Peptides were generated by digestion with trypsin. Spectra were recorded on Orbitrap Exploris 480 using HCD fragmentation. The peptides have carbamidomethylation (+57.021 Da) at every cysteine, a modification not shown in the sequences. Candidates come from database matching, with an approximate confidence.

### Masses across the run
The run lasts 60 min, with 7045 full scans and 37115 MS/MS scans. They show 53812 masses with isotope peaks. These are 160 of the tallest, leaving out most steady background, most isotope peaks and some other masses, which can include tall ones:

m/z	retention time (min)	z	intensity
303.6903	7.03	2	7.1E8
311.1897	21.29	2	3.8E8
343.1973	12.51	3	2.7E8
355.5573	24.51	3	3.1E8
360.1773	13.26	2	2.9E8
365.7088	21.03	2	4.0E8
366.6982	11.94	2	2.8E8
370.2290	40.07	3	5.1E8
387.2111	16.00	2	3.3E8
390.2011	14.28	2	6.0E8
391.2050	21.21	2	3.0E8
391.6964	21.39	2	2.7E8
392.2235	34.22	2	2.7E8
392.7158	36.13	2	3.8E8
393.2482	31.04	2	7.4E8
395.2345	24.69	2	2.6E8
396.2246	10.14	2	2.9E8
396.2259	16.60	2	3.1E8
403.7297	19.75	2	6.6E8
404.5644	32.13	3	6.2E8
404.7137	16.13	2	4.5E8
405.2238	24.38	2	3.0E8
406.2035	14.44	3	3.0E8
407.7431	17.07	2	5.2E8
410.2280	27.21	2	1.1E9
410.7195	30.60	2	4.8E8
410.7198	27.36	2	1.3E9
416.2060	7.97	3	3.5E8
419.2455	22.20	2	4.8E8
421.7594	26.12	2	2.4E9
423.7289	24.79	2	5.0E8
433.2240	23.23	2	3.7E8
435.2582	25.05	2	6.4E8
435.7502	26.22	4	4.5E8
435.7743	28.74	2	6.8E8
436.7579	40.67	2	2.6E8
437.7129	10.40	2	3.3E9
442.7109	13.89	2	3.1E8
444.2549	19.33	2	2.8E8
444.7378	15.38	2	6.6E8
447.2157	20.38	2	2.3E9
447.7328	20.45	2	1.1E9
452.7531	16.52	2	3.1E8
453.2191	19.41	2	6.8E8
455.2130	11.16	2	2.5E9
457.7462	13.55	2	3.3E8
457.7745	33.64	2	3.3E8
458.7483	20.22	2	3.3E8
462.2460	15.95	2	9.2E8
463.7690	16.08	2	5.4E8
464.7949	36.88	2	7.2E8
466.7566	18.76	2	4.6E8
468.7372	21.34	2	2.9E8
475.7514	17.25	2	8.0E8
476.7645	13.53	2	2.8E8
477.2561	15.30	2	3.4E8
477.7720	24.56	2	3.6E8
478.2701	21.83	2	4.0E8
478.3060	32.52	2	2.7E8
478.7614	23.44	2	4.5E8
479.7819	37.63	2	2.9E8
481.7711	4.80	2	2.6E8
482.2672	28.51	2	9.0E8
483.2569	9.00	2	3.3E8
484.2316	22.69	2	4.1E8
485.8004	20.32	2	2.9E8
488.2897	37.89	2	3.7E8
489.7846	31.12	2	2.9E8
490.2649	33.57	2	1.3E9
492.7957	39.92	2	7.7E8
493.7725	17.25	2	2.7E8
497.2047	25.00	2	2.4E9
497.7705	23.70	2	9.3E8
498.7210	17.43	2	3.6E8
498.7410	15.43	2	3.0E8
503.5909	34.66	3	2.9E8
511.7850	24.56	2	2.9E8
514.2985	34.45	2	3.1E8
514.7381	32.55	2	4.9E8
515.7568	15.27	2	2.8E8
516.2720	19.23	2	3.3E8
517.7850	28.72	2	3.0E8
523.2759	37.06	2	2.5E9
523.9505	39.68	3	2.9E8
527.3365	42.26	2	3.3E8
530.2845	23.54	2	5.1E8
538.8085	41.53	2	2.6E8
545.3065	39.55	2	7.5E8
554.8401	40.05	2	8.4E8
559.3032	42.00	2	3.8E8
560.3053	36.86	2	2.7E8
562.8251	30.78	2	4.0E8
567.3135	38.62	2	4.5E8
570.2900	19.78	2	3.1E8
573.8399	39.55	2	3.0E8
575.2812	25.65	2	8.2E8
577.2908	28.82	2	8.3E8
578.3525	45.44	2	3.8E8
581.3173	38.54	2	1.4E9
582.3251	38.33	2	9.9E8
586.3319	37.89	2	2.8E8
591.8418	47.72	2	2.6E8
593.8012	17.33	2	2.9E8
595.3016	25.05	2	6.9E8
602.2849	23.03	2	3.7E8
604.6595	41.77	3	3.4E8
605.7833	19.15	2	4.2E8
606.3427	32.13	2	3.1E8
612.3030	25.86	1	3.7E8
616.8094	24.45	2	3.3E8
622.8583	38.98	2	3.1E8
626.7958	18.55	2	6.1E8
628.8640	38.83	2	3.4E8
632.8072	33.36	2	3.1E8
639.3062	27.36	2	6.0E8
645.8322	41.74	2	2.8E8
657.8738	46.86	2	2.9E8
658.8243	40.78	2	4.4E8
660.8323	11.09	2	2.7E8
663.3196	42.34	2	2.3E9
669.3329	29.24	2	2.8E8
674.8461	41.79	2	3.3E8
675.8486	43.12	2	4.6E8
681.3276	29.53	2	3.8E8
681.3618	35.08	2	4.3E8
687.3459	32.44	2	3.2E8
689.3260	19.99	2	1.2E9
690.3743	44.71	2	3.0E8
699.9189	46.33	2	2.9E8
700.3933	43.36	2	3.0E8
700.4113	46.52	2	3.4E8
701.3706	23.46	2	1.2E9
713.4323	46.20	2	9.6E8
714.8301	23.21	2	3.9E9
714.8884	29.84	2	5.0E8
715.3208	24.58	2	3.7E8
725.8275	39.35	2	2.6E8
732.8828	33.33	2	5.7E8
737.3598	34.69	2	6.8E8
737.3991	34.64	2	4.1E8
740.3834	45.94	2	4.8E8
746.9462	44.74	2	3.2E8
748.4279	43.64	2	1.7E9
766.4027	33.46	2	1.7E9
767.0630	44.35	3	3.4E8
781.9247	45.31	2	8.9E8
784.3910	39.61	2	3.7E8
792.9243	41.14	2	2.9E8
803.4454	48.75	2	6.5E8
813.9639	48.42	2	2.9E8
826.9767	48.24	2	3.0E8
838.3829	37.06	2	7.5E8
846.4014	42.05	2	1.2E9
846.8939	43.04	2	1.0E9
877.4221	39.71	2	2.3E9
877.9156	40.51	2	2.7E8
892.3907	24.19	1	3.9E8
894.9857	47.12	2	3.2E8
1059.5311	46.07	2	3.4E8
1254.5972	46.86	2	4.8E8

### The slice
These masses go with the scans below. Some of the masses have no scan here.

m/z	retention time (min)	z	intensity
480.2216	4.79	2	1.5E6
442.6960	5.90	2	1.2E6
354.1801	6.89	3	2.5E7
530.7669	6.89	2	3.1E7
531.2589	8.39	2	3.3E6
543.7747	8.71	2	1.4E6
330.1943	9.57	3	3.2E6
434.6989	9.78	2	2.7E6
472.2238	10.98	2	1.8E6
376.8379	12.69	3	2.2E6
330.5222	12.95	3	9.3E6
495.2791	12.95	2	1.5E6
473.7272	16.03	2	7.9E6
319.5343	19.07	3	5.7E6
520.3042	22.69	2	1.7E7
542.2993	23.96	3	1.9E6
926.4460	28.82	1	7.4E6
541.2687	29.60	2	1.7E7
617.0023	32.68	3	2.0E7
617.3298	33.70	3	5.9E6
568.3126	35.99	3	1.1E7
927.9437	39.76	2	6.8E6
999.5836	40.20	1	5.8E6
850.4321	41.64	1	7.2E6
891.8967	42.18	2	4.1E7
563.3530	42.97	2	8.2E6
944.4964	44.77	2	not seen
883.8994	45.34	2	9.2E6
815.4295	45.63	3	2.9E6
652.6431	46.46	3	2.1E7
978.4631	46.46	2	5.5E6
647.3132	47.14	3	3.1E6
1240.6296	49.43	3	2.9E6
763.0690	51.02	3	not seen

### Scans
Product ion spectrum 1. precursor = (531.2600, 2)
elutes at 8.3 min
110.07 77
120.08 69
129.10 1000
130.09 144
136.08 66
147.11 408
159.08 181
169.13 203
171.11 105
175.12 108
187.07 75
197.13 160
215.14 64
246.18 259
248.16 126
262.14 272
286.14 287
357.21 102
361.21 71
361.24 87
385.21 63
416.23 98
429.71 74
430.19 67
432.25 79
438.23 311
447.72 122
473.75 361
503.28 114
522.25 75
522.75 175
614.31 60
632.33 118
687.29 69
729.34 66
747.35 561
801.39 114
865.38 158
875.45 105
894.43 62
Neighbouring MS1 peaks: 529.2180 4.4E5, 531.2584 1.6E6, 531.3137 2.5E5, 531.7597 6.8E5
Fragment annotation: [(129.10, "y1-H2O+"), (130.09, "y1-NH3+"), (147.11, "y1+"), (159.08, "a2+"), (171.11, "GI internal"), (187.07, "b2+"), (262.14, "y2+"), (286.14, "GID internal"), (357.21, "y3-H2O+"), (429.71, "y8-NH3++"), (430.19, "b4+"), (432.25, "y4+"), (438.23, "y8++"), (473.75, "y9++"), (503.28, "y5+"), (522.25, "prec-H2O++"), (522.75, "prec-NH3++"), (614.31, "y6-H2O+"), (632.33, "y6+"), (687.29, "b7+"), (729.34, "y7-H2O+"), (747.35, "y7+"), (875.45, "y8+")]
Putative peptide: DAKDQ[+0.9840]AGIDK
Confidence: high

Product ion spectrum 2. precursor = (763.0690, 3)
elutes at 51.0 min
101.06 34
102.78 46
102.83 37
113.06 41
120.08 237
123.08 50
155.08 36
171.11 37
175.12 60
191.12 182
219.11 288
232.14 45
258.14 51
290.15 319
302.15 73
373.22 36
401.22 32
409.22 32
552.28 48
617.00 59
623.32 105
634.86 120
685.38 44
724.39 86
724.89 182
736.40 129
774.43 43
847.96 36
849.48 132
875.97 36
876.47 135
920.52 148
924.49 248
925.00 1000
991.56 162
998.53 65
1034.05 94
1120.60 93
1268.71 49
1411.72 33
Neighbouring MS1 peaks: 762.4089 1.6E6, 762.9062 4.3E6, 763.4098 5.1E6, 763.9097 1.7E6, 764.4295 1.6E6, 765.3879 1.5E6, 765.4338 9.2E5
Fragment annotation: [(120.08, "imm F"), (175.12, "y1+"), (191.12, "a2+"), (219.11, "b2+"), (232.14, "y2+"), (290.15, "b3+"), (302.15, "FPG internal"), (401.22, "PGFV internal"), (724.39, "y12++"), (724.89, "y12++ isotope"), (875.97, "y15++"), (876.47, "y15++ isotope"), (924.49, "y16++"), (925.00, "y16++ isotope")]
Putative peptide: AFAFPGFVPAYIRPLFEEGR selected as M+3
Confidence: fairly high

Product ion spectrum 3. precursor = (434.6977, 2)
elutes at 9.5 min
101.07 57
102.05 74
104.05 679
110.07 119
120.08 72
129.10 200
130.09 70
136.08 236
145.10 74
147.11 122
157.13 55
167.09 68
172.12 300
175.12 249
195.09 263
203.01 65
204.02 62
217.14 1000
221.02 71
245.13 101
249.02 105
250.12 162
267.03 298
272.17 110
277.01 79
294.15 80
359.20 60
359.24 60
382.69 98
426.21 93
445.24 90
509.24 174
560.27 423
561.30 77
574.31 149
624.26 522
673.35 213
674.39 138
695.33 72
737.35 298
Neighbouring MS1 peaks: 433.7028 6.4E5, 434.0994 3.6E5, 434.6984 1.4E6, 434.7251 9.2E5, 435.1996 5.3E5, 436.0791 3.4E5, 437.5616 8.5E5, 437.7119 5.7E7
Fragment annotation: [(104.05, "imm M"), (129.10, "y1-H2O+"), (130.09, "y1-NH3+"), (147.11, "y1+"), (217.14, "a2+"), (245.13, "b2+"), (294.15, "y2+"), (445.24, "y4-CH4SO+"), (509.24, "y4+"), (560.27, "y5-CH4SO+"), (624.26, "y5+"), (673.35, "y6-CH4SO+"), (737.35, "y6+")]
Putative peptide: MLDTNM[+15.9949]K
Confidence: high

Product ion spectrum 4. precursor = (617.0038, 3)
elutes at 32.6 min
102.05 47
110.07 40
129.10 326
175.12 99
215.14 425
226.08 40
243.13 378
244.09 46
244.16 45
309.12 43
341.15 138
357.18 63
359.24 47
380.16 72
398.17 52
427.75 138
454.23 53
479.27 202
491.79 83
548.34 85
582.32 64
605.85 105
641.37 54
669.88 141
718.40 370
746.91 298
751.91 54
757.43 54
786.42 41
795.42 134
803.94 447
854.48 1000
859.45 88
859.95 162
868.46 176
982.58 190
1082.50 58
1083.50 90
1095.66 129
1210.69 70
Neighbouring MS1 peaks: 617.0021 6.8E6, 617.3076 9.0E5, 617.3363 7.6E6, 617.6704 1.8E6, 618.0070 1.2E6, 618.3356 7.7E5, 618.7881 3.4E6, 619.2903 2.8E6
Fragment annotation: [(102.05, "imm E"), (175.12, "y1+"), (215.14, "a2+"), (226.08, "EN-H2O internal"), (243.13, "b2+"), (244.09, "EN internal"), (341.15, "PGAD internal"), (357.18, "b3+"), (359.24, "y3+"), (398.17, "ENGP internal"), (427.75, "y8++"), (454.23, "PGADI internal"), (491.79, "y9++"), (548.34, "y10++"), (582.32, "PGADIK internal"), (605.85, "y11++"), (641.37, "y12++"), (669.88, "y13++"), (718.40, "y14++"), (746.91, "y15++"), (757.43, "y7+"), (795.42, "y16-NH3++"), (803.94, "y16++"), (854.48, "y8+"), (859.45, "y17-H2O++"), (859.95, "y17-NH3++"), (868.46, "y17++"), (982.58, "y9+"), (1095.66, "y10+"), (1210.69, "y11+")]
Putative peptide: IENGPGADIKPGNNLALR
Confidence: high

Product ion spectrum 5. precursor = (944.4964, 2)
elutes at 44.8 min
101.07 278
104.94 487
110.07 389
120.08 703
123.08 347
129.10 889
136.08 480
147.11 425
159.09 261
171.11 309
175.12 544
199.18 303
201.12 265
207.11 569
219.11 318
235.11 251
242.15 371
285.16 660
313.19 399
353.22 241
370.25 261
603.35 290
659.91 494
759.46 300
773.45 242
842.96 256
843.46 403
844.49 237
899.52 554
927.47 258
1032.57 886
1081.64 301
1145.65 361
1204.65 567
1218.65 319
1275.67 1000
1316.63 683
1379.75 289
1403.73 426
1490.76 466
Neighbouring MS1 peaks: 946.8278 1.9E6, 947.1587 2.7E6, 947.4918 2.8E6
Fragment annotation: [(101.07, "imm Q"), (159.09, "imm W"), (171.11, "b2+"), (175.12, "y1+"), (242.15, "AAV internal"), (285.16, "b3+"), (603.35, "y5+"), (773.45, "y7+"), (844.49, "y8+"), (1032.57, "y10+"), (1218.65, "y11+"), (1275.67, "y12+"), (1403.73, "y13+"), (1490.76, "y14+")]
Putative peptide: IGNLSQGWSTAAVEVTVR
Confidence: high

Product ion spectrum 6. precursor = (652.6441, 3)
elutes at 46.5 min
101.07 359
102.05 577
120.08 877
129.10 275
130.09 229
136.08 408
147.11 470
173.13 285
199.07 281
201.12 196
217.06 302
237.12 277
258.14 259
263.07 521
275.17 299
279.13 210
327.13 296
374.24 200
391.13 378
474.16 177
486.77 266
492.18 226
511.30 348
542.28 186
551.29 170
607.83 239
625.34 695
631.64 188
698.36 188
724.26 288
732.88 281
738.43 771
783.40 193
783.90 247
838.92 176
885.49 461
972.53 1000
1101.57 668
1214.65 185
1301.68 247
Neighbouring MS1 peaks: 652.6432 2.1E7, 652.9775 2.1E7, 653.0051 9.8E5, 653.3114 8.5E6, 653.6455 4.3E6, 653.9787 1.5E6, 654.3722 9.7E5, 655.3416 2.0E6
Fragment annotation: [(101.07, "imm Q"), (102.05, "imm E"), (120.08, "imm F"), (129.10, "y1-H2O+"), (130.09, "y1-NH3+"), (136.08, "imm Y"), (147.11, "y1+"), (173.13, "SL-CO internal"), (199.07, "b2-CH4SO+"), (201.12, "SL internal"), (258.14, "y2-NH3+"), (263.07, "b2+"), (275.17, "y2+"), (327.13, "b3-CH4SO+"), (374.24, "y3+"), (391.13, "b3+"), (474.16, "b4-H2O+"), (486.77, "y8++"), (492.18, "b4+"), (511.30, "y4+"), (542.28, "y9-H2O++"), (551.29, "y9++"), (607.83, "y10++"), (625.34, "y5+"), (724.26, "b6-H2O+"), (732.88, "y12++"), (738.43, "y6+"), (783.40, "y13++"), (783.90, "y13++ isotope"), (838.92, "y14-NH3++"), (885.49, "y7+"), (972.53, "y8+"), (1101.57, "y9+"), (1214.65, "y10+"), (1301.68, "y11+")]
Putative peptide: M[+15.9949]DQTYSLESFLNHVQK
Confidence: high

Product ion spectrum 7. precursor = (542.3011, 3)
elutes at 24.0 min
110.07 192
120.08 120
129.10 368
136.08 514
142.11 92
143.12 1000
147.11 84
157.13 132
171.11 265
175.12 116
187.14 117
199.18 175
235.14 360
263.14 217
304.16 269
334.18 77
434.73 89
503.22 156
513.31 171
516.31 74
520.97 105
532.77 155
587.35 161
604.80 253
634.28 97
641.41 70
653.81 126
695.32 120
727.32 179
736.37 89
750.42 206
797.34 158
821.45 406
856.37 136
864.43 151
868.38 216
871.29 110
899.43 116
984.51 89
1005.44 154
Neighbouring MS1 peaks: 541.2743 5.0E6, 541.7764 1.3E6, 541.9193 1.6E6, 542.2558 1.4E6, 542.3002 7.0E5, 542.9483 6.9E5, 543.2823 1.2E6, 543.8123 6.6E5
Fragment annotation: [(175.12, "y1+"), (513.31, "y5+"), (520.97, "prec-CH4SO+++"), (641.41, "y6+"), (984.51, "b10+")]
Putative peptide: RPDAAGGM[+15.9949]LVKPLAGR
Confidence: low

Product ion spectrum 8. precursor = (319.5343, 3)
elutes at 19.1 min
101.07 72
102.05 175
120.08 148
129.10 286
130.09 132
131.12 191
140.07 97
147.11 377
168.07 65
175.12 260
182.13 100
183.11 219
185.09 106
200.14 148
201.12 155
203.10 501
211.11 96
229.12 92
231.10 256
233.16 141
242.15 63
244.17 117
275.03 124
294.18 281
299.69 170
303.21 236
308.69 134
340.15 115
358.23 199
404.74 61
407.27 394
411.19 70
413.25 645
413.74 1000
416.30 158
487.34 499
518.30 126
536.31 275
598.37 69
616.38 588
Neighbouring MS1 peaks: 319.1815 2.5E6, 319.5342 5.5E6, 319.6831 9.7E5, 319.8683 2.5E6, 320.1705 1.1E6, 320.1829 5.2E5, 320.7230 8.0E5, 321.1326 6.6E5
Fragment annotation: [(101.07, "imm Q"), (102.05, "imm E"), (175.12, "y1+"), (200.14, "y3-NH3++"), (201.12, "VE-CO internal"), (211.11, "VE-H2O internal"), (229.12, "VE internal"), (242.15, "b2+"), (244.17, "y4++"), (299.69, "y5-H2O++"), (303.21, "y2+"), (308.69, "y5++"), (358.23, "y6++"), (413.25, "y7-H2O++"), (413.74, "y7-NH3++"), (416.30, "y3+"), (487.34, "y4+"), (598.37, "y5-H2O+"), (616.38, "y5+")]
Putative peptide: LQVEAIKR
Confidence: high

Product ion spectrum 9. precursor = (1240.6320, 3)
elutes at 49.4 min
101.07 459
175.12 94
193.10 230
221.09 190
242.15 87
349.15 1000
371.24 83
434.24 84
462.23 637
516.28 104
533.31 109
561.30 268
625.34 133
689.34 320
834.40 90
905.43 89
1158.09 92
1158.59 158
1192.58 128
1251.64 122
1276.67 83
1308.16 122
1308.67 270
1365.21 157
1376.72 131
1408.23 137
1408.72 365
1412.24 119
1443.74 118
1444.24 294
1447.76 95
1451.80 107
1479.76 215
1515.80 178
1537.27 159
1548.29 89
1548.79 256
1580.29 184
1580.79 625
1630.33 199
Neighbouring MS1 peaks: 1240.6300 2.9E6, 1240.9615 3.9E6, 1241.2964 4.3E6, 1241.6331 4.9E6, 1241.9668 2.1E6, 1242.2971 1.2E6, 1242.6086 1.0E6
Fragment annotation: [(101.07, "imm Q"), (175.12, "y1+"), (193.10, "a2+"), (221.09, "b2+"), (242.15, "QL internal"), (349.15, "b3+"), (371.24, "y3+"), (434.24, "a4+"), (462.23, "b4+"), (533.31, "a5+"), (561.30, "b5+"), (625.34, "y6-CH4SO+"), (689.34, "y6+"), (834.40, "b8+"), (905.43, "b9+"), (1158.09, "y21++"), (1158.59, "y21++ isotope"), (1192.58, "y11+"), (1308.16, "y24++"), (1308.67, "y24++ isotope"), (1408.23, "y26++"), (1408.72, "y26++ isotope"), (1443.74, "y27++"), (1444.24, "y27++ isotope"), (1451.80, "y14-CH4SO+"), (1515.80, "y14+"), (1548.29, "y30-CH4SO++"), (1548.79, "y30-CH4SO++ isotope"), (1580.29, "y30++"), (1580.79, "y30++ isotope")]
Putative peptide: GYQLVSDAASLNSVTEANQQKPLLGLFADGNM[+15.9949]PVR
Confidence: fairly high

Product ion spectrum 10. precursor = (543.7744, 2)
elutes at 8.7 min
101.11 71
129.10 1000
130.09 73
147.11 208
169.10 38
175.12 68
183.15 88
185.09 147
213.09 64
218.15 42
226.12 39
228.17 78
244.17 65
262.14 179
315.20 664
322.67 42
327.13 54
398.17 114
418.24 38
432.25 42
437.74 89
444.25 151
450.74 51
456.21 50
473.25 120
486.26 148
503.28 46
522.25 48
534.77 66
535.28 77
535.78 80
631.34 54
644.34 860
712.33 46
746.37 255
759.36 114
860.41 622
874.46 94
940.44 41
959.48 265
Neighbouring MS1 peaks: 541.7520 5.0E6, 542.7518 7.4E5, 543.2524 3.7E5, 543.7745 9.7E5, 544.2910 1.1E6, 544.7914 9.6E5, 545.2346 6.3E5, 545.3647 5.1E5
Relative to scan 1, this peptide measures about 25.03 Da heavier. Shared peaks include that scan's y1+, y2+, y4+ and y5+. Moved by the same mass: scan 1's b7+ to 712.33.
Fragment annotation: [(101.11, "imm K"), (129.10, "y1-H2O+"), (130.09, "y1-NH3+"), (147.11, "y1+"), (185.09, "a2+"), (213.09, "b2+"), (262.14, "y2+"), (432.25, "y4+"), (437.74, "y8++"), (456.21, "b4+"), (473.25, "y9++"), (503.28, "y5+"), (534.77, "prec-H2O++"), (631.34, "y6+"), (712.33, "b7+"), (746.37, "y7+"), (874.46, "y8+"), (940.44, "b9+")]
Putative peptide: [+26.0157]-DAKDQAGIDK
Confidence: medium

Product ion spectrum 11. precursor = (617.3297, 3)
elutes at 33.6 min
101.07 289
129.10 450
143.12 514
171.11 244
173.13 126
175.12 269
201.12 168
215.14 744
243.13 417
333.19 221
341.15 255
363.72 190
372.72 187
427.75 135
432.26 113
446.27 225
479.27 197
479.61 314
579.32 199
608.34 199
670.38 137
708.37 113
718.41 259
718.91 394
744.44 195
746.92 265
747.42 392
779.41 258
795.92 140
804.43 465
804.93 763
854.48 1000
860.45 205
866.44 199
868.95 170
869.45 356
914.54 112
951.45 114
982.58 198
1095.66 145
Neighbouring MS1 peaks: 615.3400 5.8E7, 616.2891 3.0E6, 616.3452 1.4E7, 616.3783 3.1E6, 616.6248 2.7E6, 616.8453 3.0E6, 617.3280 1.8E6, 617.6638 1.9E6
Relative to scan 4, this peptide measures about 0.98 Da heavier. Shared peaks include that scan's b2+, y1+, y8+, y8++, y9+, y10+, y14++ and y15++. Shifted by that mass, divided by the ion's charge: that scan's y16++ to 804.43, y17++ to 868.95.
Fragment annotation: [(175.12, "y1+"), (215.14, "a2+"), (243.13, "b2+"), (341.15, "PGAD internal"), (427.75, "y8++"), (718.41, "y14++"), (718.91, "y14++ isotope"), (746.92, "y15++"), (747.42, "y15++ isotope"), (795.92, "y16-NH3++"), (804.43, "y16++"), (804.93, "y16++ isotope"), (854.48, "y8+"), (868.95, "y17++"), (982.58, "y9+"), (1095.66, "y10+")]
Putative peptide: IEN[+0.9840]GPGADIKPGNNLALR
Confidence: fairly high

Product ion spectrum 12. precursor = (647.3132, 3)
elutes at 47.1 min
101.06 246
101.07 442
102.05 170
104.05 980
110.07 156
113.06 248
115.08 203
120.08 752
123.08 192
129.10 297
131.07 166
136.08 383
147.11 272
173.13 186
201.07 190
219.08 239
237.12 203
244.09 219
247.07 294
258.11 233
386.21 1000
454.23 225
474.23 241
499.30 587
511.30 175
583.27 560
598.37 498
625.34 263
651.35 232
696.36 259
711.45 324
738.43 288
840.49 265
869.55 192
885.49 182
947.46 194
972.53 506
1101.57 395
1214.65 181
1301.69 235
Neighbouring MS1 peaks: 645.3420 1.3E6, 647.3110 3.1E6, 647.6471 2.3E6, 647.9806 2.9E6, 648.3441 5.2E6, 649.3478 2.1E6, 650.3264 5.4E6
Compared with scan 6, the neutral mass is about 15.99 Da lighter. Recurring here: that scan's y4+, y5+, y6+, y7+, y8+, y9+, y10+ and y11+. Moved by the same mass: scan 6's b2+ to 247.07.
Fragment annotation: [(101.07, "imm Q"), (102.05, "imm E"), (104.05, "imm M"), (110.07, "imm H"), (120.08, "imm F"), (129.10, "y1-H2O+"), (136.08, "imm Y"), (147.11, "y1+"), (219.08, "a2+"), (244.09, "DQ internal"), (247.07, "b2+"), (511.30, "y4+"), (625.34, "y5+"), (651.35, "y11++"), (738.43, "y6+"), (885.49, "y7+"), (972.53, "y8+"), (1101.57, "y9+"), (1214.65, "y10+"), (1301.69, "y11+")]
Putative peptide: MDQTYSLESFLNHVQK
Confidence: high

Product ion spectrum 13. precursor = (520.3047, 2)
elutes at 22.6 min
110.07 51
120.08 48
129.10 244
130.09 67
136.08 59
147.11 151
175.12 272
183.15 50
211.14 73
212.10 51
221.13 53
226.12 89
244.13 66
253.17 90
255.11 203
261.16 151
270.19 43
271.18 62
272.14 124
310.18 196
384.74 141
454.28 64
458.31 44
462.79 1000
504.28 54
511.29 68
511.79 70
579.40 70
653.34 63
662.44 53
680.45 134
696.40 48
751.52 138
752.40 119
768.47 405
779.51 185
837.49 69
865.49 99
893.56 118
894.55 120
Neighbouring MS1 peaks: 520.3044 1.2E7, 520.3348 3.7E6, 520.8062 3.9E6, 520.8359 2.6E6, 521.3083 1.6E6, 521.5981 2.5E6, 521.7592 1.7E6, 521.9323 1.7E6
Fragment annotation: [(175.12, "y1+"), (212.10, "PN internal"), (255.11, "b2-NH3+"), (270.19, "y2-H2O+"), (271.18, "y2-NH3+"), (272.14, "b2+"), (384.74, "y7++"), (454.28, "y8-NH3++"), (458.31, "y4+"), (462.79, "y8++"), (511.29, "prec-H2O++"), (511.79, "prec-NH3++"), (653.34, "b6+"), (752.40, "b7+"), (768.47, "y7+"), (837.49, "a8+"), (865.49, "b8+")]
Putative peptide: DRPNVAVLR
Confidence: high

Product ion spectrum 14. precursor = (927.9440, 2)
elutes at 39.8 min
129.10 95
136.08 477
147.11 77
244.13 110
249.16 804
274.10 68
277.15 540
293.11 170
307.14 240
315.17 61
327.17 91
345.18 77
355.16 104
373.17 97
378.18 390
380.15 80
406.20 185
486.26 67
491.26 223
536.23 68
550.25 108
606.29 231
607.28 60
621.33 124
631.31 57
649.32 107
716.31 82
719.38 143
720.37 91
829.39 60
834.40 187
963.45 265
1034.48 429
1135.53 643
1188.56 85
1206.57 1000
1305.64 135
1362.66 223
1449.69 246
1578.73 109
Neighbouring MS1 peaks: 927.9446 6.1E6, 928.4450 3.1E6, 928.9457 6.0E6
Fragment annotation: [(129.10, "y1-H2O+"), (136.08, "imm Y"), (147.11, "y1+"), (244.13, "SGV internal"), (249.16, "a2+"), (274.10, "ESG internal"), (277.15, "b2+"), (293.11, "YE internal"), (307.14, "y2+"), (315.17, "SGVA internal"), (373.17, "ESGV internal"), (378.18, "y3+"), (380.15, "YES internal"), (406.20, "b3+"), (491.26, "y4+"), (550.25, "b5+"), (606.29, "y5+"), (621.33, "a6+"), (631.31, "b6-H2O+"), (649.32, "b6+"), (719.38, "y6+"), (834.40, "y7+"), (963.45, "y8+"), (1034.48, "y9+"), (1135.53, "y10+"), (1188.56, "y11-H2O+"), (1206.57, "y11+"), (1305.64, "y12+"), (1362.66, "y13+"), (1449.69, "y14+"), (1578.73, "y15+")]
Putative peptide: LYESGVATAEDIDLACK
Confidence: high

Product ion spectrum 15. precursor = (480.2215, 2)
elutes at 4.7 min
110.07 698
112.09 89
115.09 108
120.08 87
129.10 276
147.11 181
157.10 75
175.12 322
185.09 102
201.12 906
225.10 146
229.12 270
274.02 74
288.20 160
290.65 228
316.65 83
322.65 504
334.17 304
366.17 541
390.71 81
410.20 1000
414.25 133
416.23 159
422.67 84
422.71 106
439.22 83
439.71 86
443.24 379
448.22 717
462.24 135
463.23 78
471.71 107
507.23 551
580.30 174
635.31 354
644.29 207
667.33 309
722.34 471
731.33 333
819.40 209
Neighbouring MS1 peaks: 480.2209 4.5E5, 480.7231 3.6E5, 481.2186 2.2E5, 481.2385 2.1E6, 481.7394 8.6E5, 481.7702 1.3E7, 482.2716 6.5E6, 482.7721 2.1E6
Fragment annotation: [(110.07, "imm H"), (112.09, "imm R-NH3"), (175.12, "y1+"), (201.12, "a2+"), (225.10, "SH internal"), (229.12, "b2+"), (290.65, "y5-CH4SO++"), (322.65, "y5++"), (334.17, "y6-CH4SO++"), (366.17, "y6++"), (390.71, "y7-CH4SO++"), (422.71, "y7++"), (443.24, "y4-CH4SO+"), (448.22, "prec-CH4SO++"), (471.71, "prec-NH3++"), (507.23, "y4+"), (580.30, "y5-CH4SO+"), (644.29, "y5+"), (667.33, "y6-CH4SO+"), (731.33, "y6+")]
Putative peptide: DLSHGM[+15.9949]QR
Confidence: high

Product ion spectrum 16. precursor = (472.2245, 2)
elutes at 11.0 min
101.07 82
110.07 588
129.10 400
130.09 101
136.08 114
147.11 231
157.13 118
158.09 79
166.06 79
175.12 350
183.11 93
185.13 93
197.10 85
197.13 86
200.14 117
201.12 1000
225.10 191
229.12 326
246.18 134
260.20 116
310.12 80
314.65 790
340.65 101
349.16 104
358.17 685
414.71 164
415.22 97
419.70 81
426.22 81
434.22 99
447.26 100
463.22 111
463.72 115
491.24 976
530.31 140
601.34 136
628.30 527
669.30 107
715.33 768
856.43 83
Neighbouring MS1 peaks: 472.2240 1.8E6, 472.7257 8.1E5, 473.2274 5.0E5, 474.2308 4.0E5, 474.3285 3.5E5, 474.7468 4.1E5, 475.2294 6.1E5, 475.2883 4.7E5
Against scan 15, the neutral mass is about 15.99 Da lighter. Shared peaks include that scan's b2+ and y1+. Shifted by that mass, divided by the ion's charge: scan 15's y4+ to 491.24, y5+ to 628.30, y5++ to 314.65, y6+ to 715.33, y6++ to 358.17.
Fragment annotation: [(101.07, "imm Q"), (110.07, "imm H"), (158.09, "y1-NH3+"), (175.12, "y1+"), (197.10, "SH-CO internal"), (201.12, "a2+"), (225.10, "SH internal"), (229.12, "b2+"), (314.65, "y5++"), (349.16, "y6-H2O++"), (358.17, "y6++"), (414.71, "y7++"), (434.22, "y3+"), (463.22, "prec-H2O++"), (463.72, "prec-NH3++"), (491.24, "y4+"), (628.30, "y5+"), (715.33, "y6+")]
Putative peptide: DLSHGMQR
Confidence: high

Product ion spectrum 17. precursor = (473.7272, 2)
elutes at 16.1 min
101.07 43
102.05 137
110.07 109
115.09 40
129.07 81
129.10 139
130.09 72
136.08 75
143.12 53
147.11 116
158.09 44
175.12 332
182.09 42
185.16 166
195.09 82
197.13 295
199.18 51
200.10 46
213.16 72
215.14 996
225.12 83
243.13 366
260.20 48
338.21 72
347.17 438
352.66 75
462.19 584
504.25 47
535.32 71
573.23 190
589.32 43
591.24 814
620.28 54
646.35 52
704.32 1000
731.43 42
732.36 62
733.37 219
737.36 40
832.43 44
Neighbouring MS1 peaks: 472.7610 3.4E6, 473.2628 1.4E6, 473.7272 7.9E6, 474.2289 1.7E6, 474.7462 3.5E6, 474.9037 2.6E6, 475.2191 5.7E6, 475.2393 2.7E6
Fragment annotation: [(102.05, "a1+"), (158.09, "y1-NH3+"), (175.12, "y1+"), (215.14, "a2+"), (225.12, "b2-H2O+"), (243.13, "b2+"), (338.21, "b3-H2O+"), (347.17, "y3+"), (352.66, "y6++"), (462.19, "y4+"), (573.23, "y5-H2O+"), (591.24, "y5+"), (704.32, "y6+")]
Putative peptide: EILEDGDR
Confidence: high

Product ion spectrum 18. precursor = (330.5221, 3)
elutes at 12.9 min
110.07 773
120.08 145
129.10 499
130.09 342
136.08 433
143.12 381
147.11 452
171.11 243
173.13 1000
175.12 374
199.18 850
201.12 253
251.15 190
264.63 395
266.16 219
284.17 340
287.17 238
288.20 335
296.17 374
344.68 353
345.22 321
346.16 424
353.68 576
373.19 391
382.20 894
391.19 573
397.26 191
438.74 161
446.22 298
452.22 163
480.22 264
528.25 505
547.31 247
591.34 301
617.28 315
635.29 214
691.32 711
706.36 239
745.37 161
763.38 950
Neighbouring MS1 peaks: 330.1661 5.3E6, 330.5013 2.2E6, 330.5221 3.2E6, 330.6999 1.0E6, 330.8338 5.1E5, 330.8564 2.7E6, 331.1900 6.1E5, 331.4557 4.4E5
Fragment annotation: [(110.07, "imm H"), (129.10, "y1-H2O+"), (130.09, "y1-NH3+"), (143.12, "IG-CO internal"), (147.11, "y1+"), (171.11, "IG internal"), (199.18, "a2+"), (251.15, "HL internal"), (266.16, "y2-H2O+"), (284.17, "y2+"), (296.17, "y5++"), (353.68, "y6++"), (382.20, "y7++"), (397.26, "y3+"), (438.74, "y8++"), (591.34, "y5+"), (706.36, "y6+"), (763.38, "y7+")]
Putative peptide: IIGN[+0.9840]GHLHK
Confidence: high

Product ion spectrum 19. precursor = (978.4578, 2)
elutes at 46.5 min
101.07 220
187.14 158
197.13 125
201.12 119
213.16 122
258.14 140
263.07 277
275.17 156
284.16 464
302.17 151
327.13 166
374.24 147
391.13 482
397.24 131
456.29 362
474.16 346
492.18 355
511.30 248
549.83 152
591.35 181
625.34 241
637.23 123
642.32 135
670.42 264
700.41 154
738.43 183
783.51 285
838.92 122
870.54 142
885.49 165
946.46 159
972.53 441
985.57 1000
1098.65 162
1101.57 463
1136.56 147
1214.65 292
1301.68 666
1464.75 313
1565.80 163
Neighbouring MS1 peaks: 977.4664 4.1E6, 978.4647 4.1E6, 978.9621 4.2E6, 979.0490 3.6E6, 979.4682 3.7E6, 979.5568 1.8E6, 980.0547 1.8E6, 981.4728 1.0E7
Same neutral mass as scan 6, in a different charge state and at about the same time. Shared peaks include scan 6's y4+, y5+, y6+, y7+, y8+, y9+, y10+ and y11+.
Fragment annotation: [(101.07, "imm Q"), (201.12, "SL internal"), (258.14, "y2-NH3+"), (263.07, "b2+"), (275.17, "y2+"), (327.13, "b3-CH4SO+"), (374.24, "y3+"), (391.13, "b3+"), (474.16, "b4-H2O+"), (492.18, "b4+"), (511.30, "y4+"), (625.34, "y5+"), (637.23, "b5-H2O+"), (738.43, "y6+"), (838.92, "y14-NH3++"), (885.49, "y7+"), (946.46, "prec-CH4SO++"), (972.53, "y8+"), (1101.57, "y9+"), (1214.65, "y10+"), (1301.68, "y11+"), (1464.75, "y12+"), (1565.80, "y13+")]
Putative peptide: M[+15.9949]DQTYSLESFLNHVQK
Confidence: high

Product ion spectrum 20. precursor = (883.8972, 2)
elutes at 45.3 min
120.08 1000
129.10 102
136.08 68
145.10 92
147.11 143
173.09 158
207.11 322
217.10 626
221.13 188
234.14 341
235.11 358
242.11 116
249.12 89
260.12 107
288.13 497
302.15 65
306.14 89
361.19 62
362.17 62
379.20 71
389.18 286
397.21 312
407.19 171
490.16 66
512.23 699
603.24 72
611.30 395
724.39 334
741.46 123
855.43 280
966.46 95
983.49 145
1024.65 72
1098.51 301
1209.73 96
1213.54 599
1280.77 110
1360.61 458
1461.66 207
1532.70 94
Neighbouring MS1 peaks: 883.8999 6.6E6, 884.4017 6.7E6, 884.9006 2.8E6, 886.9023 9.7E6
Fragment annotation: [(120.08, "imm F"), (129.10, "y1-H2O+"), (136.08, "imm Y"), (147.11, "y1+"), (207.11, "a2+"), (217.10, "b2-H2O+"), (221.13, "TF-CO internal"), (234.14, "y2+"), (235.11, "b2+"), (242.11, "SAT-H2O internal"), (249.12, "TF internal"), (260.12, "SAT internal"), (288.13, "b3-H2O+"), (306.14, "b3+"), (379.20, "y3-H2O+"), (389.18, "b4-H2O+"), (397.21, "y3+"), (407.19, "b4+"), (490.16, "DDQM internal"), (512.23, "y4+"), (611.30, "y5+"), (724.39, "y6+"), (855.43, "y7+"), (966.46, "y8-NH3+"), (983.49, "y8+"), (1098.51, "y9+"), (1213.54, "y10+"), (1360.61, "y11+"), (1461.66, "y12+"), (1532.70, "y13+")]
Putative peptide: FSATFDDQMLVDYSK
Confidence: high
Apparently also in the isolation window: TATNVAGQALVPVLVSAR [z=2] - b2+ 173.09, y7+ 741.46, y10+ 1024.65, y12+ 1209.73, y13+ 1280.77

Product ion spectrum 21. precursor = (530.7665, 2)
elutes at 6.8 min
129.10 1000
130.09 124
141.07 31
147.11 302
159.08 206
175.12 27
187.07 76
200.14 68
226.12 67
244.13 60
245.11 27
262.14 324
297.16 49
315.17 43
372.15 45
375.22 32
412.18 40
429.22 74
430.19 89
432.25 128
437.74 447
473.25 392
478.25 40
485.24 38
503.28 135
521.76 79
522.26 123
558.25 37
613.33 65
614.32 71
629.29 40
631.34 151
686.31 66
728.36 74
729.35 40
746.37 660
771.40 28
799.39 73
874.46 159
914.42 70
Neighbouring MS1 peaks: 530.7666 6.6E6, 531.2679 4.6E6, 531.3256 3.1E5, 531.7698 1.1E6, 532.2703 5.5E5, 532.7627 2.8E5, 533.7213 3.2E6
Against scan 1, this peptide measures about 0.99 Da lighter. The peaks in common include scan 1's b2+, b4+, y1+, y2+, y4+ and y5+. Shifted by that mass, divided by the ion's charge: scan 1's b7+ to 686.31, y6+ to 631.34, y7+ to 746.37, y8+ to 874.46, y8++ to 437.74.
Fragment annotation: [(129.10, "y1-H2O+"), (130.09, "y1-NH3+"), (147.11, "y1+"), (159.08, "a2+"), (187.07, "b2+"), (200.14, "AK internal"), (244.13, "y2-H2O+"), (245.11, "y2-NH3+"), (262.14, "y2+"), (297.16, "b3-H2O+"), (315.17, "b3+"), (372.15, "DQAG internal"), (375.22, "y3+"), (412.18, "b4-H2O+"), (429.22, "y8-NH3++"), (430.19, "b4+"), (432.25, "y4+"), (437.74, "y8++"), (473.25, "y9++"), (503.28, "y5+"), (521.76, "prec-H2O++"), (522.26, "prec-NH3++"), (558.25, "b5+"), (613.33, "y6-H2O+"), (614.32, "y6-NH3+"), (629.29, "b6+"), (631.34, "y6+"), (686.31, "b7+"), (728.36, "y7-H2O+"), (746.37, "y7+"), (771.40, "a8+"), (799.39, "b8+"), (874.46, "y8+"), (914.42, "b9+")]
Putative peptide: DAKDQAGIDK
Confidence: high

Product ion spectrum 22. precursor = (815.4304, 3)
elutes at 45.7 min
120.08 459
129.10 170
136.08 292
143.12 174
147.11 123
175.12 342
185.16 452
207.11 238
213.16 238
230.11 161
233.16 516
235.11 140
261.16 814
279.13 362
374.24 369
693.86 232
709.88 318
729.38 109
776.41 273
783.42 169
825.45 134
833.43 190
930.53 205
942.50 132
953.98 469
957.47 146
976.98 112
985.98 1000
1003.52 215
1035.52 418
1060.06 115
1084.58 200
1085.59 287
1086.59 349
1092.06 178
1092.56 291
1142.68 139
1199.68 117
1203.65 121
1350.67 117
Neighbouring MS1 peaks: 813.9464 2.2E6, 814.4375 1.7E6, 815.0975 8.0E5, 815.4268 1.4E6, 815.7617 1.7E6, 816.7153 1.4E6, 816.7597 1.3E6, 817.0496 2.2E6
Fragment annotation: [(120.08, "imm F"), (175.12, "y1+"), (185.16, "LV-CO internal"), (213.16, "LV internal"), (233.16, "a2+"), (261.16, "b2+"), (374.24, "b3+"), (776.41, "y13++"), (833.43, "y14++"), (953.98, "y17-CH4SO++"), (957.47, "y16++"), (976.98, "y17-H2O++"), (985.98, "y17++"), (1003.52, "y18-CH4SO++"), (1035.52, "y18++"), (1060.06, "y19-CH4SO++"), (1092.06, "y19++"), (1092.56, "y19++ isotope")]
Putative peptide: FLLVGTM[+15.9949]NPEEGELRPQLLDR selected as M+1
Confidence: fairly high

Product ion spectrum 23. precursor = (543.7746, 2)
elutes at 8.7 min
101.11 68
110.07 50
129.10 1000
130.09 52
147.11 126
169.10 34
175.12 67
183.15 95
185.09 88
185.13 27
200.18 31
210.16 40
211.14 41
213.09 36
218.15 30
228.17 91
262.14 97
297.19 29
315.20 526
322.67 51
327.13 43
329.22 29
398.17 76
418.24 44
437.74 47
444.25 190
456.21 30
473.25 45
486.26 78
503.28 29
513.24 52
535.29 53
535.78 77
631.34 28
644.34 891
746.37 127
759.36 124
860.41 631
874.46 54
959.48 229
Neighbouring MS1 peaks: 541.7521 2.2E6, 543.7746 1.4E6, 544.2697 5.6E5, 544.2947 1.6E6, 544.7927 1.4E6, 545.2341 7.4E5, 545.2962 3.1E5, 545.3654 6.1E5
Compared with scan 21, this peptide measures about 26.02 Da heavier. The peaks in common include that scan's y1+, y2+, y5+, y6+, y7+, y8+, y8++ and y9++. Moved by the same mass: that scan's b2+ to 213.09, b4+ to 456.21.
Fragment annotation: [(101.11, "imm K"), (129.10, "y1-H2O+"), (130.09, "y1-NH3+"), (147.11, "y1+"), (185.09, "a2+"), (213.09, "b2+"), (262.14, "y2+"), (437.74, "y8++"), (456.21, "b4+"), (473.25, "y9++"), (503.28, "y5+"), (631.34, "y6+"), (746.37, "y7+"), (874.46, "y8+")]
Putative peptide: [+26.0157]-DAKDQAGIDK
Confidence: fairly high

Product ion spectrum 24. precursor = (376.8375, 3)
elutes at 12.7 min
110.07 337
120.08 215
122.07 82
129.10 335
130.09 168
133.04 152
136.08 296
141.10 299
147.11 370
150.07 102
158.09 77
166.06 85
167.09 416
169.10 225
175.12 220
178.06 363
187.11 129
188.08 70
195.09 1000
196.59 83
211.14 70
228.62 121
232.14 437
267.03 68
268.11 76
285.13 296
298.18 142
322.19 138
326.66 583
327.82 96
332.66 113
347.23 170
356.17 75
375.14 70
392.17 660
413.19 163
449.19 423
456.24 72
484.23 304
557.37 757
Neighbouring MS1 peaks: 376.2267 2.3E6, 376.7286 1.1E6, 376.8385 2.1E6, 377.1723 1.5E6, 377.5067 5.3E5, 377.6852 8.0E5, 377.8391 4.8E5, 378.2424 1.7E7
Fragment annotation: [(110.07, "imm H"), (120.08, "imm F"), (133.04, "imm C(cam)"), (158.09, "y1-NH3+"), (175.12, "y1+"), (188.08, "y3-NH3++"), (196.59, "y3++"), (232.14, "y2+"), (285.13, "b2+"), (327.82, "y10+++"), (356.17, "b3+"), (375.14, "y3-NH3+"), (392.17, "y3+"), (413.19, "b4+"), (449.19, "y4+"), (456.24, "a5+"), (484.23, "b5+")]
Putative peptide: FHAGAN[-17.0265]VGCGR
Confidence: medium

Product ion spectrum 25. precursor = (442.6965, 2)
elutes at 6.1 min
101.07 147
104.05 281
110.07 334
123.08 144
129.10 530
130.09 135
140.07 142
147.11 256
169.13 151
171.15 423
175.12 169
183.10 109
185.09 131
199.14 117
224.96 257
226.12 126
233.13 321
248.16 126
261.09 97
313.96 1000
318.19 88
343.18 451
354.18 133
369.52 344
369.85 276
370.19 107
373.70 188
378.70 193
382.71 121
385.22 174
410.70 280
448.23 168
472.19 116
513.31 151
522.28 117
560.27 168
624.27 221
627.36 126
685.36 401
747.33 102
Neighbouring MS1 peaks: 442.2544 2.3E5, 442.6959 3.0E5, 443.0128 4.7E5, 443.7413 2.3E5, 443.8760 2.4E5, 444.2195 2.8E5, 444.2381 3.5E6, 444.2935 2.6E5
Fragment annotation: [(104.05, "imm M"), (129.10, "y1-H2O+"), (130.09, "y1-NH3+"), (147.11, "y1+"), (233.13, "a2+"), (410.70, "prec-CH4SO++"), (560.27, "y5-CH4SO+"), (624.27, "y5+")]
Putative peptide: M[+15.9949]LDTNM[+15.9949]K
Confidence: fairly high

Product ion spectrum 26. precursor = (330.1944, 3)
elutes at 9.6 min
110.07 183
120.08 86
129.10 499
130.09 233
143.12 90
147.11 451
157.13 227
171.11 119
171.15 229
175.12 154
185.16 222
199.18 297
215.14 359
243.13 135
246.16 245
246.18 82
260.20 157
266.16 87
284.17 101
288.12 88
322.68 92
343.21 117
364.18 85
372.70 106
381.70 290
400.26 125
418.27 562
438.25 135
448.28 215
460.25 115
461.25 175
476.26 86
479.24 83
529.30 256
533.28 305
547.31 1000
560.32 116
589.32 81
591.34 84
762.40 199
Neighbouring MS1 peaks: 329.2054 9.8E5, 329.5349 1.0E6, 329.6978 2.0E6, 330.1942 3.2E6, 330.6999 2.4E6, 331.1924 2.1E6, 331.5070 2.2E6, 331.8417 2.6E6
Relative to scan 18, the neutral mass is about 0.98 Da lighter. The peaks in common include scan 18's y1+, y2+ and y5+. Shifted by that mass, divided by the ion's charge: that scan's y7+ to 762.40, y7++ to 381.70, y8++ to 438.25.
Fragment annotation: [(110.07, "imm H"), (129.10, "y1-H2O+"), (130.09, "y1-NH3+"), (147.11, "y1+"), (199.18, "a2+"), (266.16, "y2-H2O+"), (284.17, "y2+"), (381.70, "y7++"), (438.25, "y8++"), (591.34, "y5+"), (762.40, "y7+")]
Putative peptide: IIGNGHLHK
Confidence: high

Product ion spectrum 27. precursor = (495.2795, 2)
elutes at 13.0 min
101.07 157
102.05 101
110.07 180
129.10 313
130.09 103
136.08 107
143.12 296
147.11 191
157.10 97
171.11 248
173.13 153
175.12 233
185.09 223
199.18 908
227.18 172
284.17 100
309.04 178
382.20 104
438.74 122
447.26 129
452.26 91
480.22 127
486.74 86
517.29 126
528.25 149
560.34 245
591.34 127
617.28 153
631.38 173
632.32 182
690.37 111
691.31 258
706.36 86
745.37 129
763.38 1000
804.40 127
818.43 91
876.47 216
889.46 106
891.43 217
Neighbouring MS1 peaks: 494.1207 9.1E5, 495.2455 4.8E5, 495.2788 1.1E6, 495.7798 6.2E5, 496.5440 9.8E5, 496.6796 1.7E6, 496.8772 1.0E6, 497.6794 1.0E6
The same neutral mass as scan 18, in a different charge state and at about the same time. Shared peaks include scan 18's y1+, y2+, y5+, y6+, y7+, y7++ and y8++.
Fragment annotation: [(110.07, "imm H"), (129.10, "y1-H2O+"), (130.09, "y1-NH3+"), (143.12, "IG-CO internal"), (147.11, "y1+"), (171.11, "IG internal"), (199.18, "a2+"), (227.18, "b2+"), (284.17, "y2+"), (382.20, "y7++"), (438.74, "y8++"), (517.29, "y4-NH3+"), (591.34, "y5+"), (706.36, "y6+"), (763.38, "y7+"), (876.47, "y8+")]
Putative peptide: IIGN[+0.9840]GHLHK
Confidence: high

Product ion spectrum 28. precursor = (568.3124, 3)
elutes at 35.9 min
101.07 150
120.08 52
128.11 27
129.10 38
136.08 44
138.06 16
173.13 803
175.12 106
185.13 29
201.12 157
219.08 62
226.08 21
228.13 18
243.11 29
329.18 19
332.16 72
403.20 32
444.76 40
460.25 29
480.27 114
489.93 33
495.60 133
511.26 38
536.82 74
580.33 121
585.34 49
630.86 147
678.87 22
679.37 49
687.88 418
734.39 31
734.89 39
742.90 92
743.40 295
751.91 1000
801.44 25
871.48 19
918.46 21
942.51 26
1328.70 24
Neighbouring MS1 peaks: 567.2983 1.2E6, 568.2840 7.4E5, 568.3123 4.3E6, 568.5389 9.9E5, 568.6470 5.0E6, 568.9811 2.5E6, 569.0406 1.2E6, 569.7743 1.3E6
Fragment annotation: [(101.07, "imm Q"), (120.08, "imm F"), (173.13, "a2+"), (175.12, "y1+"), (185.13, "LA internal"), (201.12, "b2+"), (228.13, "VQ internal"), (243.11, "QN internal"), (329.18, "b3+"), (444.76, "y7++"), (480.27, "y8++"), (536.82, "y9++"), (580.33, "y10++"), (585.34, "y5+"), (630.86, "y11++"), (678.87, "y12-H2O++"), (679.37, "y12-NH3++"), (687.88, "y12++"), (742.90, "y13-H2O++"), (743.40, "y13-NH3++"), (751.91, "y13++"), (801.44, "y14++"), (871.48, "y7-NH3+"), (942.51, "y8-NH3+")]
Putative peptide: TVQNTSLAFRPALER
Confidence: high

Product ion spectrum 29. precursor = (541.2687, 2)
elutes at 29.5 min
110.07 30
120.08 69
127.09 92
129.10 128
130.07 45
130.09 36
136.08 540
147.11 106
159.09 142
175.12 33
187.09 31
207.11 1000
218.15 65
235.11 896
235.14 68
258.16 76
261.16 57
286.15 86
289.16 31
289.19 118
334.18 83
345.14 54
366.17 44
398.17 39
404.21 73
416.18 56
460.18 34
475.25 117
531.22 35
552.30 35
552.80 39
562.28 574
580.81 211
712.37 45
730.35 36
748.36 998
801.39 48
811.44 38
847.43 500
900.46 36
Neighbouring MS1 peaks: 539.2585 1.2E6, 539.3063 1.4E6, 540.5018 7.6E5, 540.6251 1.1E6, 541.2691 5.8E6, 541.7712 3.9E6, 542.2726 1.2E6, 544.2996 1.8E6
Fragment annotation: [(129.10, "y1-H2O+"), (130.09, "y1-NH3+"), (136.08, "imm Y"), (147.11, "y1+"), (159.09, "imm W"), (207.11, "a2+"), (218.15, "y2+"), (235.11, "b2+"), (258.16, "VW-CO internal"), (286.15, "VW internal"), (289.19, "y3+"), (334.18, "b3+"), (345.14, "SADA internal"), (366.17, "y7-NH3++"), (404.21, "y4+"), (460.18, "WSAD internal"), (475.25, "y5+"), (562.28, "y6+"), (730.35, "y7-H2O+"), (748.36, "y7+"), (847.43, "y8+")]
Putative peptide: AYVWSADAAK
Confidence: high

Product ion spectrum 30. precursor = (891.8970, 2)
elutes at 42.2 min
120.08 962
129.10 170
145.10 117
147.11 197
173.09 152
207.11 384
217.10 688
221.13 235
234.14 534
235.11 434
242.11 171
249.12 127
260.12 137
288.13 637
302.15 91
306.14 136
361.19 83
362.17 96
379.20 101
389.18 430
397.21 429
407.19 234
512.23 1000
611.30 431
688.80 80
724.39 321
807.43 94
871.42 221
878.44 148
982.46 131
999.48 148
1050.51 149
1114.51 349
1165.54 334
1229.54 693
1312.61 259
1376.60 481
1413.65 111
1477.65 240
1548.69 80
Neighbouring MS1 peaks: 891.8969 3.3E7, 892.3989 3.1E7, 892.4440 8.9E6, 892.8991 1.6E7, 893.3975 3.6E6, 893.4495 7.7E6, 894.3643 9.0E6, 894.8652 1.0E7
Compared with scan 20, this peptide measures about 16.00 Da heavier. The peaks in common include scan 20's b3+, b4+, y1+, y2+, y3+, y4+, y5+ and y6+. Shifted by that mass: scan 20's y7+ to 871.42, y8+ to 999.48, y9+ to 1114.51, y10+ to 1229.54, y11+ to 1376.60.
Fragment annotation: [(120.08, "imm F"), (129.10, "y1-H2O+"), (145.10, "AT-CO internal"), (147.11, "y1+"), (173.09, "AT internal"), (207.11, "a2+"), (217.10, "b2-H2O+"), (221.13, "TF-CO internal"), (234.14, "y2+"), (235.11, "b2+"), (242.11, "SAT-H2O internal"), (249.12, "TF internal"), (260.12, "SAT internal"), (288.13, "b3-H2O+"), (306.14, "b3+"), (379.20, "y3-H2O+"), (389.18, "b4-H2O+"), (397.21, "y3+"), (407.19, "b4+"), (512.23, "y4+"), (611.30, "y5+"), (688.80, "y11++"), (724.39, "y6+"), (871.42, "y7+"), (982.46, "y8-NH3+"), (999.48, "y8+"), (1050.51, "y9-CH4SO+"), (1114.51, "y9+"), (1165.54, "y10-CH4SO+"), (1229.54, "y10+"), (1312.61, "y11-CH4SO+"), (1376.60, "y11+"), (1413.65, "y12-CH4SO+"), (1477.65, "y12+"), (1548.69, "y13+")]
Putative peptide: FSATFDDQM[+15.9949]LVDYSK
Confidence: high

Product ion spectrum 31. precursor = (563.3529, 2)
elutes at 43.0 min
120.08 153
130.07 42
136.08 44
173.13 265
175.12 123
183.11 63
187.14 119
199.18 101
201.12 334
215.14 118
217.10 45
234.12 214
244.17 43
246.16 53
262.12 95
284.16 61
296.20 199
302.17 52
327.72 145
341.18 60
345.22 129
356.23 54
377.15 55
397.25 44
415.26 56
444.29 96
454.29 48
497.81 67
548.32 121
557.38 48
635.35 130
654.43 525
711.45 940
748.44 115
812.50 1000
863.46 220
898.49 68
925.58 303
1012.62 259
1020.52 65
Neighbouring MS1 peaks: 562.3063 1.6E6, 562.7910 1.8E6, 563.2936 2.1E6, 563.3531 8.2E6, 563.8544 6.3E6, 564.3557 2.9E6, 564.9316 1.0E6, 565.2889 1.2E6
Fragment annotation: [(173.13, "a2+"), (175.12, "y1+"), (183.11, "b2-H2O+"), (187.14, "LT-CO internal"), (201.12, "b2+"), (215.14, "LT internal"), (246.16, "y2+"), (284.16, "SLT-H2O internal"), (296.20, "b3-H2O+"), (302.17, "SLT internal"), (327.72, "y6++"), (345.22, "y3+"), (356.23, "y7++"), (397.25, "b4-H2O+"), (415.26, "b4+"), (444.29, "y4+"), (454.29, "y9-H2O++"), (497.81, "y10-H2O++"), (557.38, "y5+"), (654.43, "y6+"), (711.45, "y7+"), (812.50, "y8+"), (925.58, "y9+"), (1012.62, "y10+")]
Putative peptide: LSLTGPLVVAR
Confidence: high

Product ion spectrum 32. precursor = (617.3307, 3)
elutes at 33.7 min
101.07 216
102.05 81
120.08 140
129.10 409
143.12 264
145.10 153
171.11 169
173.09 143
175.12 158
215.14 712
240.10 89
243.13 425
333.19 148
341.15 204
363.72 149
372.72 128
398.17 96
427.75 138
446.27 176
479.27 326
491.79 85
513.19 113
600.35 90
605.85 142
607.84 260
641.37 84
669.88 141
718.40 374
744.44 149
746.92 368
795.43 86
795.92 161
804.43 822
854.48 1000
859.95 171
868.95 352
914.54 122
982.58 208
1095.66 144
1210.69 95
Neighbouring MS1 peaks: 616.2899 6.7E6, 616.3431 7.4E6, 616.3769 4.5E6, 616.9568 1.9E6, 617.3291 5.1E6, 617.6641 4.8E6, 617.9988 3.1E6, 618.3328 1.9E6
The same precursor as scan 11 and at about the same time. Shared peaks include scan 11's y8+, y8++, y9+, y10+, y14++, y15++, y16++ and y17++.
Fragment annotation: [(102.05, "imm E"), (175.12, "y1+"), (215.14, "a2+"), (243.13, "b2+"), (341.15, "PGAD internal"), (427.75, "y8++"), (491.79, "y9++"), (605.85, "y11++"), (641.37, "y12++"), (669.88, "y13++"), (718.40, "y14++"), (746.92, "y15++"), (795.43, "y16-H2O++"), (795.92, "y16-NH3++"), (804.43, "y16++"), (854.48, "y8+"), (859.95, "y17-H2O++"), (868.95, "y17++"), (982.58, "y9+"), (1095.66, "y10+"), (1210.69, "y11+")]
Putative peptide: IEN[+0.9840]GPGADIKPGNNLALR
Confidence: high

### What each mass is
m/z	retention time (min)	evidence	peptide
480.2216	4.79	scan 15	DLSHGM[+15.9949]QR
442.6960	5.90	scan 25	M[+15.9949]LDTNM[+15.9949]K
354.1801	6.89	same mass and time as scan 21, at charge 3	DAKDQAGIDK
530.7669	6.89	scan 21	DAKDQAGIDK
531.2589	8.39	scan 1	DAKDQ[+0.9840]AGIDK
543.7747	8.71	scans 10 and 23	[+26.0157]-DAKDQAGIDK
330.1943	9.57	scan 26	IIGNGHLHK
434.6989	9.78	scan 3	MLDTNM[+15.9949]K
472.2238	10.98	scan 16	DLSHGMQR
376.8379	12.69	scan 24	FHAGAN[-17.0265]VGCGR (uncertain)
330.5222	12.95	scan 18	IIGN[+0.9840]GHLHK
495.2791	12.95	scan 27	IIGN[+0.9840]GHLHK
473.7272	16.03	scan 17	EILEDGDR
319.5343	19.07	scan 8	LQVEAIKR
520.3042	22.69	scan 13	DRPNVAVLR
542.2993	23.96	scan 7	RPDAAGGM[+15.9949]LVKPLAGR (only a guess)
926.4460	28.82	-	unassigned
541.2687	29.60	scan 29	AYVWSADAAK
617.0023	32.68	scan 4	IENGPGADIKPGNNLALR
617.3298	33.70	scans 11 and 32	IEN[+0.9840]GPGADIKPGNNLALR
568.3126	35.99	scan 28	TVQNTSLAFRPALER
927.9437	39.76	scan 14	LYESGVATAEDIDLACK
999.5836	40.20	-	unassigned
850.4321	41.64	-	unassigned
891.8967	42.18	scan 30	FSATFDDQM[+15.9949]LVDYSK
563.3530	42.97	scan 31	LSLTGPLVVAR
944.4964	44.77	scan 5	IGNLSQGWSTAAVEVTVR
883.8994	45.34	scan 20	FSATFDDQMLVDYSK
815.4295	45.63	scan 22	FLLVGTM[+15.9949]NPEEGELRPQLLDR selected as M+1
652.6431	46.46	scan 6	M[+15.9949]DQTYSLESFLNHVQK
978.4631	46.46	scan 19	M[+15.9949]DQTYSLESFLNHVQK
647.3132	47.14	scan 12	MDQTYSLESFLNHVQK
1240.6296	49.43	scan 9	GYQLVSDAASLNSVTEANQQKPLLGLFADGNM[+15.9949]PVR
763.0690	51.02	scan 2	AFAFPGFVPAYIRPLFEEGR selected as M+3